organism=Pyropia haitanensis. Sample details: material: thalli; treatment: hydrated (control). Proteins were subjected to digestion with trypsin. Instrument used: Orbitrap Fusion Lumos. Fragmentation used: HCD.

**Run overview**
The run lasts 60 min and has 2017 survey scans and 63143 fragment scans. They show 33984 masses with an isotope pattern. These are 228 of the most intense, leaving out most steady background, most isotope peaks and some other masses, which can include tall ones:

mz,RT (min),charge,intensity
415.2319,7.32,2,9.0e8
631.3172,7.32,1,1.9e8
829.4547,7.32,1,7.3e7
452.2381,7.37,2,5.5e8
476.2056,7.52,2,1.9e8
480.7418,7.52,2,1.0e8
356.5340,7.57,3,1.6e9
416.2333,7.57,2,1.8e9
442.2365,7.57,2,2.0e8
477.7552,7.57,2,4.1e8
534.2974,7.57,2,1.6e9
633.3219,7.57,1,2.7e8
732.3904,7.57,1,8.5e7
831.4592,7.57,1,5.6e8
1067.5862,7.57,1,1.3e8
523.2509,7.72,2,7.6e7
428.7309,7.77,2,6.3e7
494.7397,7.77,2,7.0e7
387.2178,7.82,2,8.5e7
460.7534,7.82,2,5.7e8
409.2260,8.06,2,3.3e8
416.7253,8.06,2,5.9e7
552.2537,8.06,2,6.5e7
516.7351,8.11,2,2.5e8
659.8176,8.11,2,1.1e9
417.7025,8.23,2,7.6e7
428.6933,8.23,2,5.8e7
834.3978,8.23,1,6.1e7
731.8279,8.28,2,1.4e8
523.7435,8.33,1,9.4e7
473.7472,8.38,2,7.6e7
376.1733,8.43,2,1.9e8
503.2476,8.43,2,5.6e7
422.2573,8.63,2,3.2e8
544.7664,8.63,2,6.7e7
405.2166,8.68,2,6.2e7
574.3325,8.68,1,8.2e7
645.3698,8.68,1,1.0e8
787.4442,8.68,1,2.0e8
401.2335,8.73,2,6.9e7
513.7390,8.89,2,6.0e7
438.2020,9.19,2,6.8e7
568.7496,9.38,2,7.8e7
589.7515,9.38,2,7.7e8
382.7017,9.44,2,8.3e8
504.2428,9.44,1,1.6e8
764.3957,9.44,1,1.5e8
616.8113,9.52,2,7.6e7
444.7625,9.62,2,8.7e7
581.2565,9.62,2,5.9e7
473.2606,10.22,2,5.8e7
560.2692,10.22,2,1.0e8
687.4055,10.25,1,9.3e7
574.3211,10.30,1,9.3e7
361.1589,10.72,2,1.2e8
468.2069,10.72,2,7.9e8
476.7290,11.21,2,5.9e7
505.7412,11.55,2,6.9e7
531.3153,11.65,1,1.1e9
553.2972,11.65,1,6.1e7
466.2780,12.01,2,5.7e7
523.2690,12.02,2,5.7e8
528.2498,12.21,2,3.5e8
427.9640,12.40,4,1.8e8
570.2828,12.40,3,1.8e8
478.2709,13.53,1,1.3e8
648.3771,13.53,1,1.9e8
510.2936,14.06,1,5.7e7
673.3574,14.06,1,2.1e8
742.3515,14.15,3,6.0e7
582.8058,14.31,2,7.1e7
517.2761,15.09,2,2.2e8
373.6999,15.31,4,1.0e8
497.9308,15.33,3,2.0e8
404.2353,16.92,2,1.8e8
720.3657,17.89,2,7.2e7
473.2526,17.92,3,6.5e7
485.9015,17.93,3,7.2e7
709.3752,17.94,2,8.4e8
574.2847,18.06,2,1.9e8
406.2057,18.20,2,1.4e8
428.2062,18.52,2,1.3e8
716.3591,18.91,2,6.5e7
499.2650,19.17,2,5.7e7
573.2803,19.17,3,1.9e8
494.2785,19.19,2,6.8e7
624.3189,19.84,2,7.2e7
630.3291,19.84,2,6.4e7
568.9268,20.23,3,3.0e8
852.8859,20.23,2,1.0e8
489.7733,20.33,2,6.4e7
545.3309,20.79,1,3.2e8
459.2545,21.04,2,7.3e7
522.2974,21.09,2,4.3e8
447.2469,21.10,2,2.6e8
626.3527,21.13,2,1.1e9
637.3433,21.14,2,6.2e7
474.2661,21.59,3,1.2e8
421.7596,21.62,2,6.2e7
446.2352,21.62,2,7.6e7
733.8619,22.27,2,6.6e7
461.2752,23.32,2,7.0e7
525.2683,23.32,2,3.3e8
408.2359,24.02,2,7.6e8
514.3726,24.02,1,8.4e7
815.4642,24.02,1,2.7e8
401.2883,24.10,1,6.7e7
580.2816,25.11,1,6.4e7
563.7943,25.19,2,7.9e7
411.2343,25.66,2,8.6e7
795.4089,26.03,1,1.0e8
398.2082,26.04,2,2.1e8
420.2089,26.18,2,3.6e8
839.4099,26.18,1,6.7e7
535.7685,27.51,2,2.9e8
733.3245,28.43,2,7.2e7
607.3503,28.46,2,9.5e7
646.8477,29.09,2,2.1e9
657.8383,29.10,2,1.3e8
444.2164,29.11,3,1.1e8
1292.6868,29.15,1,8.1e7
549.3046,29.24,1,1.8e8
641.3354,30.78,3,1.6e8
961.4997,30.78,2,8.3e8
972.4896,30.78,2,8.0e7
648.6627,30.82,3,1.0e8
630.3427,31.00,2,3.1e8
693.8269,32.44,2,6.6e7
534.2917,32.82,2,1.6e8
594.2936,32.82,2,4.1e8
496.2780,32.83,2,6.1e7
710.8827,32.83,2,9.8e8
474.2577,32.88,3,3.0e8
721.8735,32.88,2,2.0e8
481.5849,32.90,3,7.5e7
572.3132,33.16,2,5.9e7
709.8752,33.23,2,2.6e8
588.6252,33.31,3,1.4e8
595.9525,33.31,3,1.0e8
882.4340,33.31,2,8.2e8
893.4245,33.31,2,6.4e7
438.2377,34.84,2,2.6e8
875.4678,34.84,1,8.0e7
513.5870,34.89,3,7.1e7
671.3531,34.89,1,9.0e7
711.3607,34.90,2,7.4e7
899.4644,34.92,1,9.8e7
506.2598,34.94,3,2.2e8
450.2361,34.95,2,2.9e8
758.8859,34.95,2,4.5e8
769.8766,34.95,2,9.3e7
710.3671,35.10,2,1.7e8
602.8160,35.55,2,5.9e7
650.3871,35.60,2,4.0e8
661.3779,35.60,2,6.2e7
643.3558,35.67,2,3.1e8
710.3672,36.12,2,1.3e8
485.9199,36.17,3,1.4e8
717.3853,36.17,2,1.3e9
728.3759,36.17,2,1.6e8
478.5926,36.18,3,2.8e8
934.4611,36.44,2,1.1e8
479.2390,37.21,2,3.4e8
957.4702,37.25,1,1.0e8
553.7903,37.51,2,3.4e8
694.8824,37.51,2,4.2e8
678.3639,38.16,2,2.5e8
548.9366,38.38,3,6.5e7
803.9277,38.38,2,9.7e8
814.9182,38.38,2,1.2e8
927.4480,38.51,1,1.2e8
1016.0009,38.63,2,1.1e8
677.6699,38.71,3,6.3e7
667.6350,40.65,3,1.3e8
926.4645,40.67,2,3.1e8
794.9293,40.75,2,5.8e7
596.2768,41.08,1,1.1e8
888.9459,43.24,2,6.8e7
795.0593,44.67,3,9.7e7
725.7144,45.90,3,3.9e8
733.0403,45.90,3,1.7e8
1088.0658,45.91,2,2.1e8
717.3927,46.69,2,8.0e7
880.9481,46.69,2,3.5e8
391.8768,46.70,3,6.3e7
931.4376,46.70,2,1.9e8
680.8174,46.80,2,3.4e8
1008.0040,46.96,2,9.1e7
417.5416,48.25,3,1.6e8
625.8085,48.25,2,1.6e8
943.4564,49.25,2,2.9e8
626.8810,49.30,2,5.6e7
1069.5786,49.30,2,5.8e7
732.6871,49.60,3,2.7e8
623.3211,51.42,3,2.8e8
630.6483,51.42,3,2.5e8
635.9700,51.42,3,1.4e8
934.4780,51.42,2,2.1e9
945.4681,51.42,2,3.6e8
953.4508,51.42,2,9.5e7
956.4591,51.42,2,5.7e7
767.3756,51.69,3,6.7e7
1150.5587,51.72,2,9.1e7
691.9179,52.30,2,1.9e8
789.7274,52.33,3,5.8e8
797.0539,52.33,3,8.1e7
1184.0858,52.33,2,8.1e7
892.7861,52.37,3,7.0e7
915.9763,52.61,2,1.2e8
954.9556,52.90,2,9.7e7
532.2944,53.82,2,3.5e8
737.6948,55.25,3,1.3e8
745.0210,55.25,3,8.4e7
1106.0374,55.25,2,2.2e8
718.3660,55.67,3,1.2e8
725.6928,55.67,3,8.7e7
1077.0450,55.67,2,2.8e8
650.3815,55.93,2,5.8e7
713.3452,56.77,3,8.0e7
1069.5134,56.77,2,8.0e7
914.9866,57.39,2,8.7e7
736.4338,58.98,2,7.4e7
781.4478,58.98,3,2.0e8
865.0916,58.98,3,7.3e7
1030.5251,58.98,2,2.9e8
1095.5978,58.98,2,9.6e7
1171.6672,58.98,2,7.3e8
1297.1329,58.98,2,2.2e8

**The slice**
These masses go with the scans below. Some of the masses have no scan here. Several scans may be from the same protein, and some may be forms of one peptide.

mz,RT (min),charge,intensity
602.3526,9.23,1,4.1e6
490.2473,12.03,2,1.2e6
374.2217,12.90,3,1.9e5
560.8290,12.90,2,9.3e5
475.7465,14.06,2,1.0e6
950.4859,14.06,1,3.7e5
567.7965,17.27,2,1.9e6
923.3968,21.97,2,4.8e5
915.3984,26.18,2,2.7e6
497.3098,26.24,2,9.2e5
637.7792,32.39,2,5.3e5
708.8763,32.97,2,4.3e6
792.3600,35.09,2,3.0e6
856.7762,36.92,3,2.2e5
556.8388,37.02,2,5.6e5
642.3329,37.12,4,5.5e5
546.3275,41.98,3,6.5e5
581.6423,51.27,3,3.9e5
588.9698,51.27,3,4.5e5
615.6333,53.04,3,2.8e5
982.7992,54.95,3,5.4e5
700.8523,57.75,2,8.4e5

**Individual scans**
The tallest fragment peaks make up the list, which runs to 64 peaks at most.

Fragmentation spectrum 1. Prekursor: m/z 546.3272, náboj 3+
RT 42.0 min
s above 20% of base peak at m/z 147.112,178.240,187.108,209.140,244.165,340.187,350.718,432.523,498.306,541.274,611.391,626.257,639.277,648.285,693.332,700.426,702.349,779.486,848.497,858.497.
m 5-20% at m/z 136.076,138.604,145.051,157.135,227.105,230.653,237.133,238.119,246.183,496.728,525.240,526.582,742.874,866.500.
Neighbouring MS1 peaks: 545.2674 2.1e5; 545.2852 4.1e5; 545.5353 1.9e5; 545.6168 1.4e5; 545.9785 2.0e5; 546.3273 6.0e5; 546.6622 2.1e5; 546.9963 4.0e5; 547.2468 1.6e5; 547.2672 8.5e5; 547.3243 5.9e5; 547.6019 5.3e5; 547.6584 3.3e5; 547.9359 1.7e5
Peak annotations: 147.11 is y1 +K, 700.43 is y6, 350.72 is y6++, 858.50 is y8 +SA, 498.31 is b4, 611.39 is b5 +L, 779.49 is b7 +PA, 848.50 is b8-H2O, 340.19 is internal-ELP
Best hit: IRVELPASAPELITK
Conf.: good
Protein: ATP-dependent zinc metalloprotease FtsH (ftsH, Q1XDF9, Pyropia yezoensis)

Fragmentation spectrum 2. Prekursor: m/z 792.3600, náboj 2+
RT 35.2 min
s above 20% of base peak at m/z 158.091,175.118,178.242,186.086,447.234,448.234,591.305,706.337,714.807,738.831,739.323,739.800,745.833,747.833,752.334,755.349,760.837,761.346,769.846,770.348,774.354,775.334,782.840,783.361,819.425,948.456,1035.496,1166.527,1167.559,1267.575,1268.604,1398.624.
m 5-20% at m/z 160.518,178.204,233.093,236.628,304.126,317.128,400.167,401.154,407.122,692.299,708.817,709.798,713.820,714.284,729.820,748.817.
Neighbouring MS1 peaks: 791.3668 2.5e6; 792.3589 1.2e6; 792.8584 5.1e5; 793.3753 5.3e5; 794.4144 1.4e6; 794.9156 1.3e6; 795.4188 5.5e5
Peak annotations: 175.12 is y1 +R, 591.31 is y5, 706.34 is y6 +D, 819.43 is y7 +I, 948.46 is y8 +E, 1035.50 is y9 +S, 1166.53 is y10 +M, 1267.58 is y11 +T, 1398.62 is y12 +M, 186.09 is b2 +NA, 317.13 is b3 +M, 400.17 is b4-H2O, 401.15 is b4-NH3, 158.09 is a2, 783.36 is precursor-H2O++
Best hit: NAMTMSEIDTSIDR
Conf.: firm
Protein: ATP-dependent zinc metalloprotease FtsH (ftsH, Q1XDF9, Pyropia yezoensis)

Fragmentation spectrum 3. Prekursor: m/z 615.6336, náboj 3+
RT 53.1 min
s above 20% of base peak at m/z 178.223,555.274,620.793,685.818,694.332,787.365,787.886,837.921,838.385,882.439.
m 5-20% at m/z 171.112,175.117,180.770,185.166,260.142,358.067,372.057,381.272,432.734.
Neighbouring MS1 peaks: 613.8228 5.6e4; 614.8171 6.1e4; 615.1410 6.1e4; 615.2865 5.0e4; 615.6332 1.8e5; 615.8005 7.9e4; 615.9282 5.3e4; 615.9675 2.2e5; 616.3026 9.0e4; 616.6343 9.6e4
Peak annotations: 175.12 is y1 +R, 620.79 is y11++, 694.33 is y12++ +F, 787.37 is y13++ +W, 171.11 is b2 +GL, 685.82 is y12-NH3++
Best hit: GLTWFTPSDDQSLISR, carrying a sodium ion in place of a proton (+21.982 Da) at an undetermined site
Conf.: tentative
Protein: ATP-dependent zinc metalloprotease FtsH (ftsH, Q1XDF9, Pyropia yezoensis), if the peptide is right

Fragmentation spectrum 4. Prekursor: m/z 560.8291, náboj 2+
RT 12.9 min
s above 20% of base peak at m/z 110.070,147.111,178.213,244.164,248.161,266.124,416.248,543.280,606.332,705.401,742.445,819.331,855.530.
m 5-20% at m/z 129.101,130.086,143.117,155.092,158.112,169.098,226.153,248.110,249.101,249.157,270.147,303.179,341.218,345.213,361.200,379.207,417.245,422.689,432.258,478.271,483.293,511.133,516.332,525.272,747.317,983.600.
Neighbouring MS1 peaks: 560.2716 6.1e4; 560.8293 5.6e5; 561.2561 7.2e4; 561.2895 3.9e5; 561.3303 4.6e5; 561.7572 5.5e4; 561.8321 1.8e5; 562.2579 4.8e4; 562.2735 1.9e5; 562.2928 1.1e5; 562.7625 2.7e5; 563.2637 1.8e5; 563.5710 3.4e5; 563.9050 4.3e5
Peak annotations: 147.11 is y1 +K, 248.16 is y2 +T, 416.25 is y4 +PA, 742.45 is y7 +VQV, 855.53 is y8 +I, 983.60 is y9 +Q, 266.12 is b2 +HQ, 379.21 is b3 +I, 478.27 is b4 +V, 606.33 is b5 +Q, 705.40 is b6 +V, 129.10 is y1-H2O, 130.09 is y1-NH3, 249.16 is y5-H2O++, 483.29 is y9-H2O++, 248.11 is b2-H2O, 249.10 is b2-NH3, 361.20 is b3-H2O, 169.10 is internal-PA, 341.22 is internal-QIV, 110.07 is immonium H
Best hit: HQIVQVPATK
Conf.: firm
Protein: Small ribosomal subunit protein uS8c (rps8, M9PR76, Pyropia haitanensis)

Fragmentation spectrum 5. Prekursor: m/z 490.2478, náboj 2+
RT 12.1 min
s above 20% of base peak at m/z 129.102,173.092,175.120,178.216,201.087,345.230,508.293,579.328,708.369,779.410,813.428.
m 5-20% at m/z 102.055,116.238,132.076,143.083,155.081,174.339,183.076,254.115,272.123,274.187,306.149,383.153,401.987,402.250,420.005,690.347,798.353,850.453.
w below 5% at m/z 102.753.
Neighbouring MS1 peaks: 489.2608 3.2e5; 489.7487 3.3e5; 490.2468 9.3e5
Peak annotations: 175.12 is y1 +R, 274.19 is y2 +V, 345.23 is y3 +A, 508.29 is y4 +Y, 579.33 is y5 +A, 708.37 is y6 +E, 779.41 is y7 +A, 850.45 is y8 +A, 201.09 is b2 +EA, 272.12 is b3 +A, 690.35 is y6-H2O, 183.08 is b2-H2O, 254.12 is b3-H2O, 383.15 is b4-H2O, 102.06 is a1, 173.09 is a2, 143.08 is internal-AA, 306.15 is internal-AYA
Best hit: EAAEAYAVR
Conf.: firm
Protein: Uncharacterized protein (I4F81_005795, A0ACC3BYY1, Pyropia yezoensis)

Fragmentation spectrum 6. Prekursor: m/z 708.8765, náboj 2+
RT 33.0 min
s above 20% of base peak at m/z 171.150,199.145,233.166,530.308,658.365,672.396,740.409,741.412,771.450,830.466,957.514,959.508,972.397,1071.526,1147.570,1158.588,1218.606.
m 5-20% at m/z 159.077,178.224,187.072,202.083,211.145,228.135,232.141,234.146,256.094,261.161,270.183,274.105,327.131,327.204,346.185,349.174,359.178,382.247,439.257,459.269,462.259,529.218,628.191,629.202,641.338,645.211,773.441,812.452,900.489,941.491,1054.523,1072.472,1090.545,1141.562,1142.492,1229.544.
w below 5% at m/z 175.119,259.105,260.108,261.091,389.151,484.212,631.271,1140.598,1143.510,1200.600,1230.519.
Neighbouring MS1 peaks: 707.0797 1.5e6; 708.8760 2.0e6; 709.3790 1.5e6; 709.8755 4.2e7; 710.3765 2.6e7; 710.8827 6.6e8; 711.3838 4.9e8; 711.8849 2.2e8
Peak annotations: 234.15 is y2 +SK, 349.17 is y3 +D, 462.26 is y4 +I, 672.40 is y6 +PL, 773.44 is y7 +T, 830.47 is y8 +G, 959.51 is y9 +E, 1090.55 is y10 +M, 1147.57 is y11 +G, 1218.61 is y12 +A, 199.15 is b2 +VV, 270.18 is b3 +A, 327.20 is b4 +G, 812.45 is y8-H2O, 941.49 is y9-H2O, 1200.60 is y12-H2O, 171.15 is a2, 228.14 is internal-VAG, 260.11 is internal-AGM, 359.18 is internal-VAGM, 389.15 is internal-AGME, 439.26 is internal-PLID
Best hit: VVAGMEGTPLIDSK
Conf.: firm
Protein: ATP-dependent zinc metalloprotease FtsH (ftsH, Q1XDF9, Pyropia yezoensis)
Probable second peptide in the scan: FLSNGELQAINGR, charge 2, m/z 709.87; its peaks: 175.12 is y1, 232.14 is y2, 261.16 is b2, 346.19 is y3, 459.27 is y4, 530.31 is y5, 658.37 is y6, 771.45 is y7, 900.49 is y8, 957.51 is y9, 1158.59 is y11

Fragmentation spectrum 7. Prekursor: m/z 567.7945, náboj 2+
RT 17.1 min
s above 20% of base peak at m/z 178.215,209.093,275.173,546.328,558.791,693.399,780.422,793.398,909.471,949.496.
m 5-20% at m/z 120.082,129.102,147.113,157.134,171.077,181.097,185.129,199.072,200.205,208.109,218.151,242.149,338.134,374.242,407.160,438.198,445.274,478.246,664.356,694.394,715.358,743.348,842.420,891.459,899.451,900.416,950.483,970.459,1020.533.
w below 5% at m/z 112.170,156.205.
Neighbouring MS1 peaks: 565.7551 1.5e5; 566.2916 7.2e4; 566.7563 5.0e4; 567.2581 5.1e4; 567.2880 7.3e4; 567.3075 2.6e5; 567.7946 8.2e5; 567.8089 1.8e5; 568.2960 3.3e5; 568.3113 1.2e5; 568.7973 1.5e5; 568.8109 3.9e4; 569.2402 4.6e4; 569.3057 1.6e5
Peak annotations: 147.11 is y1 +K, 218.15 is y2 +A, 275.17 is y3 +G, 374.24 is y4 +V, 445.27 is y5 +A, 546.33 is y6 +T, 693.40 is y7 +F, 780.42 is y8 +S, 909.47 is y9 +E, 129.10 is y1-H2O, 891.46 is y9-H2O, 208.11 is b2-H2O, 209.09 is b2-NH3, 338.13 is b3-NH3, 743.35 is b7-H2O, 900.42 is b9-NH3, 970.46 is b10-H2O, 558.79 is precursor-H2O++, 120.08 is immonium F
Best hit: QPESFTAVGAK
Conf.: firm
Protein: ATP-dependent zinc metalloprotease FtsH (ftsH, Q1XDF9, Pyropia yezoensis)

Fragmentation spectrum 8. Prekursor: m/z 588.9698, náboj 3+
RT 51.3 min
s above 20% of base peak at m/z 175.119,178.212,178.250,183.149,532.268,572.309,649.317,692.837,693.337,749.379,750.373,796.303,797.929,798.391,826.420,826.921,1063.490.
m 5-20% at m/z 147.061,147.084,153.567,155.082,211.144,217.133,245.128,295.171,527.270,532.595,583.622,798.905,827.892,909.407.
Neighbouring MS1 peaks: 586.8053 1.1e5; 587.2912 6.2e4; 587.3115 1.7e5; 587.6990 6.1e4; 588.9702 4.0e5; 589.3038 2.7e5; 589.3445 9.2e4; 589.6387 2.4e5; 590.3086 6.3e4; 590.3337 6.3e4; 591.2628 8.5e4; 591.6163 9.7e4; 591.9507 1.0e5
Peak annotations: 175.12 is y1 +R, 295.17 is y5++, 649.32 is y12++, 692.84 is y13++ +S, 749.38 is y14++ +L, 532.27 is y15+++ +P, 826.42 is y16++ +G, 572.31 is y5-NH3, 693.34 is y13++ isotope, 826.92 is y16++ isotope
Best hit: IGPLSLESQGGDPFLGR with a sodium ion in place of a proton (+21.982 Da) (unlocalised)
Conf.: tentative
Protein: ATP-dependent zinc metalloprotease FtsH (ftsH, Q1XDF9, Pyropia yezoensis), if the peptide is right

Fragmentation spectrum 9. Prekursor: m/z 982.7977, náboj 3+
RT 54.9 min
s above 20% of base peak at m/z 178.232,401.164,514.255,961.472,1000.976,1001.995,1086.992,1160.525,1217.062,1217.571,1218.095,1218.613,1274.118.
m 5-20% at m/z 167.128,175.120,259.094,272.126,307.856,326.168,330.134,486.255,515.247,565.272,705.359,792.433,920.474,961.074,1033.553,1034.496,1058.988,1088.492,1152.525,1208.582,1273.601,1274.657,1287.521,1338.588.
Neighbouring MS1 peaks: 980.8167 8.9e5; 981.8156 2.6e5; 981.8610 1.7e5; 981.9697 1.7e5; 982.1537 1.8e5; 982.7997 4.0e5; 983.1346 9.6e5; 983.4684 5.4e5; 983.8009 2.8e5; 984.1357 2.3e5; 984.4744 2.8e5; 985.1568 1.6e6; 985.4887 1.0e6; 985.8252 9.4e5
Peak annotations: 175.12 is y1 +R, 565.27 is y5, 920.47 is y8 +QQV, 1033.55 is y9 +L, 1000.98 is y19++, 1086.99 is y21++ +GD, 1160.53 is y22++ +F, 1217.06 is y23++ +I, 1273.60 is y24++ +I, 272.13 is b3 +AAE, 401.16 is b4 +E, 514.26 is b5 +I, 486.26 is a5, 1217.57 is y23++ isotope
Best hit: AAEEIIFGDAEVTTGASNDLQQVTSMAR plus a sodium ion in place of a proton (+21.982 Da), site not determined
Conf.: tentative
Protein: ATP-dependent zinc metalloprotease FtsH (ftsH, Q1XDF9, Pyropia yezoensis), if the peptide is right

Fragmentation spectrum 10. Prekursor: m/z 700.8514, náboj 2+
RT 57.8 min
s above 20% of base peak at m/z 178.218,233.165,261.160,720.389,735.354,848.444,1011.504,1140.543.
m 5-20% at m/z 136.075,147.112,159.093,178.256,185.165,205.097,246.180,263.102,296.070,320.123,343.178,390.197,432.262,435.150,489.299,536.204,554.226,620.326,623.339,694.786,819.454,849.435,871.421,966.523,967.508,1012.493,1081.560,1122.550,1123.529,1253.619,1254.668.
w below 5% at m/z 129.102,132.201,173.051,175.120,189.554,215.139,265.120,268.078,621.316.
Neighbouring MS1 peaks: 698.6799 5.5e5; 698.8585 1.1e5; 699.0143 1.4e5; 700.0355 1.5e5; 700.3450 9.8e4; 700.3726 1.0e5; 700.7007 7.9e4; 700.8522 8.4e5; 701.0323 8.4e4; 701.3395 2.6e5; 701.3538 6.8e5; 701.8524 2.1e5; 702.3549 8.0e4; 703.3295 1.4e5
Peak annotations: 147.11 is y1 +K, 246.18 is y2 +V, 432.26 is y3 +W, 620.33 is y5 +MG, 735.35 is y6 +D, 848.44 is y7 +L, 1011.50 is y8 +Y, 1140.54 is y9 +E, 1253.62 is y10 +L, 261.16 is b2 +FL, 390.20 is b3 +E, 129.10 is y1-H2O, 1122.55 is y9-H2O, 1123.53 is y9-NH3, 233.17 is a2, 343.18 is internal-GWV, 136.08 is immonium Y, 159.09 is immonium W
Best hit: FLEYLDMGWVK
Conf.: firm
Protein: ATP-dependent zinc metalloprotease FtsH (ftsH, Q1XDF9, Pyropia yezoensis)

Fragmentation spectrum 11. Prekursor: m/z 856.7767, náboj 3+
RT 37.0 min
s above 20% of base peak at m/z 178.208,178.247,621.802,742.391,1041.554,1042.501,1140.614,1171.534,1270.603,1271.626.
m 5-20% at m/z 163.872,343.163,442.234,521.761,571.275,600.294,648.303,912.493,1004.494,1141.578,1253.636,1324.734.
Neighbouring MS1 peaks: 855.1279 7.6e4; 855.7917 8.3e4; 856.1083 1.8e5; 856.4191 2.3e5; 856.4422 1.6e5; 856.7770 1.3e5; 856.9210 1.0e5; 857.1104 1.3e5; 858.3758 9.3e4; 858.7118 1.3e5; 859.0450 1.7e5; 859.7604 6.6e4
Peak annotations: 742.39 is y7, 912.49 is y9 +AV, 1041.55 is y10 +E, 1140.61 is y11 +V, 1324.73 is y13 +AI, 1004.49 is b8, 571.28 is b9++ +H, 621.80 is b10++ +T
Best hit: RVDLYENNHTAIVEAVGPELGNR via the M+2 peak
Conf.: good
Protein: ATP-dependent zinc metalloprotease FtsH (ftsH, Q1XDF9, Pyropia yezoensis)

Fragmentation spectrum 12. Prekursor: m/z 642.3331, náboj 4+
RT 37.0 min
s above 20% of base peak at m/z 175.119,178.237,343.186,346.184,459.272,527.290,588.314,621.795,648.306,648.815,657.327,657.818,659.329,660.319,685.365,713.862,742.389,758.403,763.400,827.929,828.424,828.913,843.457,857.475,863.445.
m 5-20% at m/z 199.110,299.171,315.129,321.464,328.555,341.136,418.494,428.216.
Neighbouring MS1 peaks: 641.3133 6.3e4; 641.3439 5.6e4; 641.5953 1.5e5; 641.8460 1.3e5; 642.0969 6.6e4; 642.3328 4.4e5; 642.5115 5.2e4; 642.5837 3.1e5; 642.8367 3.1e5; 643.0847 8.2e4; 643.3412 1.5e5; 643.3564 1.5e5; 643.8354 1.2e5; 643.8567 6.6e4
Peak annotations: 175.12 is y1 +R, 346.18 is y3 +GN, 459.27 is y4 +L, 588.31 is y5 +E, 685.37 is y6 +P, 343.19 is y6++, 742.39 is y7 +G, 621.80 is b10++, 657.33 is b11++ +A, 713.86 is b12++ +I, 763.40 is b13++ +V, 827.93 is b14++ +E, 863.45 is b15++ +A, 648.31 is b11-H2O++, 648.82 is b11-NH3++, 828.42 is b14++ isotope
Best hit: RVDLYENNHTAIVEAVGPELGNR
Conf.: firm
Protein: ATP-dependent zinc metalloprotease FtsH (ftsH, Q1XDF9, Pyropia yezoensis)

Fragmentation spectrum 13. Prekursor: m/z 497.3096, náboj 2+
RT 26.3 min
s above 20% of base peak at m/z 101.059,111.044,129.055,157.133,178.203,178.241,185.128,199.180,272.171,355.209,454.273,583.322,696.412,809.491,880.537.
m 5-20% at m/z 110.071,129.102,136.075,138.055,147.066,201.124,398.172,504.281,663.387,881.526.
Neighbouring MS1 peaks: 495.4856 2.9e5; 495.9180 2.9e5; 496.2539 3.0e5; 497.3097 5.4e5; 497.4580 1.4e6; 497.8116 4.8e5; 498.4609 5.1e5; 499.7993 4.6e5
Peak annotations: 355.21 is y3 +HAK, 454.27 is y4 +V, 583.32 is y5 +E, 696.41 is y6 +L, 809.49 is y7 +I, 880.54 is y8 +A, 185.13 is b2 +LA, 129.10 is y1-H2O, 201.12 is y2-NH3, 157.13 is a2, 110.07 is immonium H
Best hit: LAILEVHAK
Conf.: firm
Protein: ATP-dependent zinc metalloprotease FtsH (ftsH, Q1XDF9, Pyropia yezoensis)

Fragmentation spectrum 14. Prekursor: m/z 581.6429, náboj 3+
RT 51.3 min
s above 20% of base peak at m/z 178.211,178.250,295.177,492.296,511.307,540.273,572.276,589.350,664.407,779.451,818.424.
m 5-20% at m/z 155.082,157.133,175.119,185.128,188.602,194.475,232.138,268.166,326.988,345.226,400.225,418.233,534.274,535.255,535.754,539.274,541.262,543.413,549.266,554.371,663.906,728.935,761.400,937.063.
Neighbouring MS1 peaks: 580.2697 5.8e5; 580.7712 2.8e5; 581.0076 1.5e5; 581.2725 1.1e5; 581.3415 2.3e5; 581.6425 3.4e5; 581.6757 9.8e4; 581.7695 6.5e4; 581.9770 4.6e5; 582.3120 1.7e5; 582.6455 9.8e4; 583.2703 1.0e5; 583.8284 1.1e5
Peak annotations: 175.12 is y1 +R, 232.14 is y2 +G, 345.23 is y3 +L, 492.30 is y4 +F, 589.35 is y5 +P, 295.18 is y5++, 761.40 is y7 +GD, 818.42 is y8 +G, 268.17 is b3 +IGP
Best hit: IGPLSLESQGGDPFLGR
Conf.: firm
Protein: ATP-dependent zinc metalloprotease FtsH (ftsH, Q1XDF9, Pyropia yezoensis)

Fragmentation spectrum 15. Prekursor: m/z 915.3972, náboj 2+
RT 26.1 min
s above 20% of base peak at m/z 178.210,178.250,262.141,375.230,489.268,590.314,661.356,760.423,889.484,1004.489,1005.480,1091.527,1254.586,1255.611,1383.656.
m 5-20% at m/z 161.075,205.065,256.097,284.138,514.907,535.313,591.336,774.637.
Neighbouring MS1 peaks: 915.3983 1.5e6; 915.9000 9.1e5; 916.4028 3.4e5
Peak annotations: 262.14 is y2 +DK, 375.23 is y3 +I, 489.27 is y4 +N, 590.31 is y5 +T, 661.36 is y6 +A, 760.42 is y7 +V, 1004.49 is y9 +DE, 1091.53 is y10 +S, 1254.59 is y11 +Y, 161.08 is a2
Best hit: GMGGGSEYSDEVATNIDK
Conf.: firm
Protein: ATP-dependent zinc metalloprotease FtsH (ftsH, Q1XDF9, Pyropia yezoensis)

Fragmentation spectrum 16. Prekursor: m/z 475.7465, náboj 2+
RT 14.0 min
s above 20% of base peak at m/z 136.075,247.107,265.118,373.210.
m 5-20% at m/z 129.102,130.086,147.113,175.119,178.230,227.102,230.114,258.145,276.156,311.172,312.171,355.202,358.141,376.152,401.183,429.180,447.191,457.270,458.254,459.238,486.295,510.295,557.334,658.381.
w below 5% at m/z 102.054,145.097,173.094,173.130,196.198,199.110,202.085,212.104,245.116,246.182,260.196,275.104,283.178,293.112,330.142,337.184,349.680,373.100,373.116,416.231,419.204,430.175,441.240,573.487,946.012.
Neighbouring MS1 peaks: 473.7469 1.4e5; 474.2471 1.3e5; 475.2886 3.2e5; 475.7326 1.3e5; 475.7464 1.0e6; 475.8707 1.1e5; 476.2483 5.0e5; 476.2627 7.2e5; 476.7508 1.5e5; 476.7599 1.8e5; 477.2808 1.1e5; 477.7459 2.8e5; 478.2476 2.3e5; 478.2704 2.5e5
Peak annotations: 147.11 is y1 +K, 276.16 is y2 +E, 373.21 is y3 +P, 486.30 is y4 +I, 557.33 is y5 +A, 658.38 is y6 +T, 293.11 is b2 +EY, 129.10 is y1-H2O, 130.09 is y1-NH3, 258.15 is y2-H2O, 355.20 is y3-H2O, 275.10 is b2-H2O, 376.15 is b3-H2O, 447.19 is b4-H2O, 102.05 is a1, 265.12 is a2, 145.10 is internal-TA-CO, 173.09 is internal-TA, 199.11 is internal-PE-CO, 227.10 is internal-PE, 136.08 is immonium Y
Best hit: EYTAIPEK
Conf.: firm
Protein: ATP-dependent zinc metalloprotease FtsH (ftsH, Q1XDF9, Pyropia yezoensis)

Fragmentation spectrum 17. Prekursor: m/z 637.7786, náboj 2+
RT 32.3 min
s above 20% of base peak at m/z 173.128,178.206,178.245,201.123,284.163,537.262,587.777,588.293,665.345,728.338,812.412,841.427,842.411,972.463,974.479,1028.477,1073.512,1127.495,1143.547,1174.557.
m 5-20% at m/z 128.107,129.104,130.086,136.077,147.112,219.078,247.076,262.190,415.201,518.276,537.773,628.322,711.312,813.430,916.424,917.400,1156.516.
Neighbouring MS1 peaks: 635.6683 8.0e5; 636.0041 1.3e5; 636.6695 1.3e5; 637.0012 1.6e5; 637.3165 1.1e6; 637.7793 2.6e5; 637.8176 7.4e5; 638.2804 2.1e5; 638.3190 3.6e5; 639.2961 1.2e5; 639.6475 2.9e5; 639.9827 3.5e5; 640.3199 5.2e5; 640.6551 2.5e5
Peak annotations: 518.28 is y5, 665.35 is y6 +F, 812.41 is y7 +F, 1028.48 is y9 +SE, 247.08 is b2 +MD, 219.08 is a2
Best hit: MDSEFFNTAGR
Conf.: good
Protein: Uncharacterized protein (I4F81_007223, A0ACC3C2X8, Pyropia yezoensis)

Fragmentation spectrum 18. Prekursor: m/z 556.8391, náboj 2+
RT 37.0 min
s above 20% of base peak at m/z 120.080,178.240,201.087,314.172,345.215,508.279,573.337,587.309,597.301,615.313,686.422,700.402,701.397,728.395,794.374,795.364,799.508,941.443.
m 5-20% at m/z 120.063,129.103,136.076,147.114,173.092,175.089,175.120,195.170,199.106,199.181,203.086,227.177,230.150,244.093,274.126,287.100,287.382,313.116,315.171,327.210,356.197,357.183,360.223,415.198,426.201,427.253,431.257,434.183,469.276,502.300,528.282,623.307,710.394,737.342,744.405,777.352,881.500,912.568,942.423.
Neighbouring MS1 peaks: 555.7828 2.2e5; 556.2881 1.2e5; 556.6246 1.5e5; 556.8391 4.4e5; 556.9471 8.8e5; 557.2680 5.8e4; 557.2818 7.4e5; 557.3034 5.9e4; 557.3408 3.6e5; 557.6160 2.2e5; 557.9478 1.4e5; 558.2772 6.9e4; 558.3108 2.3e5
Peak annotations: 147.11 is y1 +K, 360.22 is y4 +AAA, 431.26 is y5 +A, 502.30 is y6 +A, 573.34 is y7 +A, 686.42 is y8 +I, 799.51 is y9 +I, 201.09 is b2 +AE, 314.17 is b3 +L, 427.25 is b4 +I, 129.10 is y1-H2O, 173.09 is a2
Best hit: AELIIAAAAAAK
Conf.: firm
Protein: Uncharacterized protein (I4F81_009103, A0ACC3C8T0, Pyropia yezoensis)

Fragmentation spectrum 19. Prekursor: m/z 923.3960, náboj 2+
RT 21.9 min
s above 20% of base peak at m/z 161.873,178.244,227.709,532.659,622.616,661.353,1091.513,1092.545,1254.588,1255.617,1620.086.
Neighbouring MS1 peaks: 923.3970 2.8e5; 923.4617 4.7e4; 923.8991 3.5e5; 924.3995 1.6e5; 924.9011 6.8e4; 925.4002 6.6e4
Relative to scan 15, this peptide measures about 16.00 Da heavier. Recurring here: scan 15's y6, y10 and y11.
Peak annotations: 661.35 is y6, 1091.51 is y10, 1254.59 is y11 +Y
Best hit: GM(ox)GGGSEYSDEVATNIDK
Conf.: tentative
Protein: ATP-dependent zinc metalloprotease FtsH (ftsH, Q1XDF9, Pyropia yezoensis), if the peptide is right

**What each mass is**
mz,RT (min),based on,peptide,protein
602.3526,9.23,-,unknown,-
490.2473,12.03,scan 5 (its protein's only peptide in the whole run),EAAEAYAVR,Uncharacterized protein (A0ACC3BYY1) (rests on one peptide)
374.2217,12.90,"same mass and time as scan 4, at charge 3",HQIVQVPATK,rps8
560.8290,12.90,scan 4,HQIVQVPATK,rps8
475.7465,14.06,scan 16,EYTAIPEK,ftsH
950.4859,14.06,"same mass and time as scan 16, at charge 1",EYTAIPEK,ftsH
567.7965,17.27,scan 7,QPESFTAVGAK,ftsH
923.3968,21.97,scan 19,GM(ox)GGGSEYSDEVATNIDK (uncertain),"ftsH, if the peptide is right"
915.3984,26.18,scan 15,GMGGGSEYSDEVATNIDK,ftsH
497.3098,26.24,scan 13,LAILEVHAK,ftsH
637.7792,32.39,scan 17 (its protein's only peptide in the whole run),MDSEFFNTAGR,Uncharacterized protein (A0ACC3C2X8) (rests on one peptide)
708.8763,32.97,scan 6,VVAGMEGTPLIDSK,ftsH
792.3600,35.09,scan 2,NAMTMSEIDTSIDR,ftsH
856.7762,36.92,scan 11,RVDLYENNHTAIVEAVGPELGNR via the M+2 peak,ftsH
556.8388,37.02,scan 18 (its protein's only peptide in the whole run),AELIIAAAAAAK,Uncharacterized protein (A0ACC3C8T0) (rests on one peptide)
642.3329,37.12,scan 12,RVDLYENNHTAIVEAVGPELGNR,ftsH
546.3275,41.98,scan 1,IRVELPASAPELITK,ftsH
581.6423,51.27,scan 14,IGPLSLESQGGDPFLGR,ftsH
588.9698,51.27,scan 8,"IGPLSLESQGGDPFLGR, carrying a sodium ion in place of a proton (+21.982 Da) at an undetermined site (only a guess)","ftsH, if the peptide is right"
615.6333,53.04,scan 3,"GLTWFTPSDDQSLISR and a sodium ion in place of a proton (+21.982 Da), position not fixed by the fragments (only a guess)","ftsH, if the peptide is right"
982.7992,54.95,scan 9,AAEEIIFGDAEVTTGASNDLQQVTSMAR with a sodium ion in place of a proton (+21.982 Da); the site is not settled (only a guess),"ftsH, if the peptide is right"
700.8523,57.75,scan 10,FLEYLDMGWVK,ftsH

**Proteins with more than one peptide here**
- Scans 1, 2, 6, 7, 10, 11, 12, 13, 14, 15 and 16: 10 peptides of ATP-dependent zinc metalloprotease FtsH (ftsH, Q1XDF9, Pyropia yezoensis). These scans cover residues 48-81, 85-99, 194-204, 349-357, 399-426, 532-566 and 614-621 of its 628 residues. Scans 3, 8, 9 and 19 may belong here too.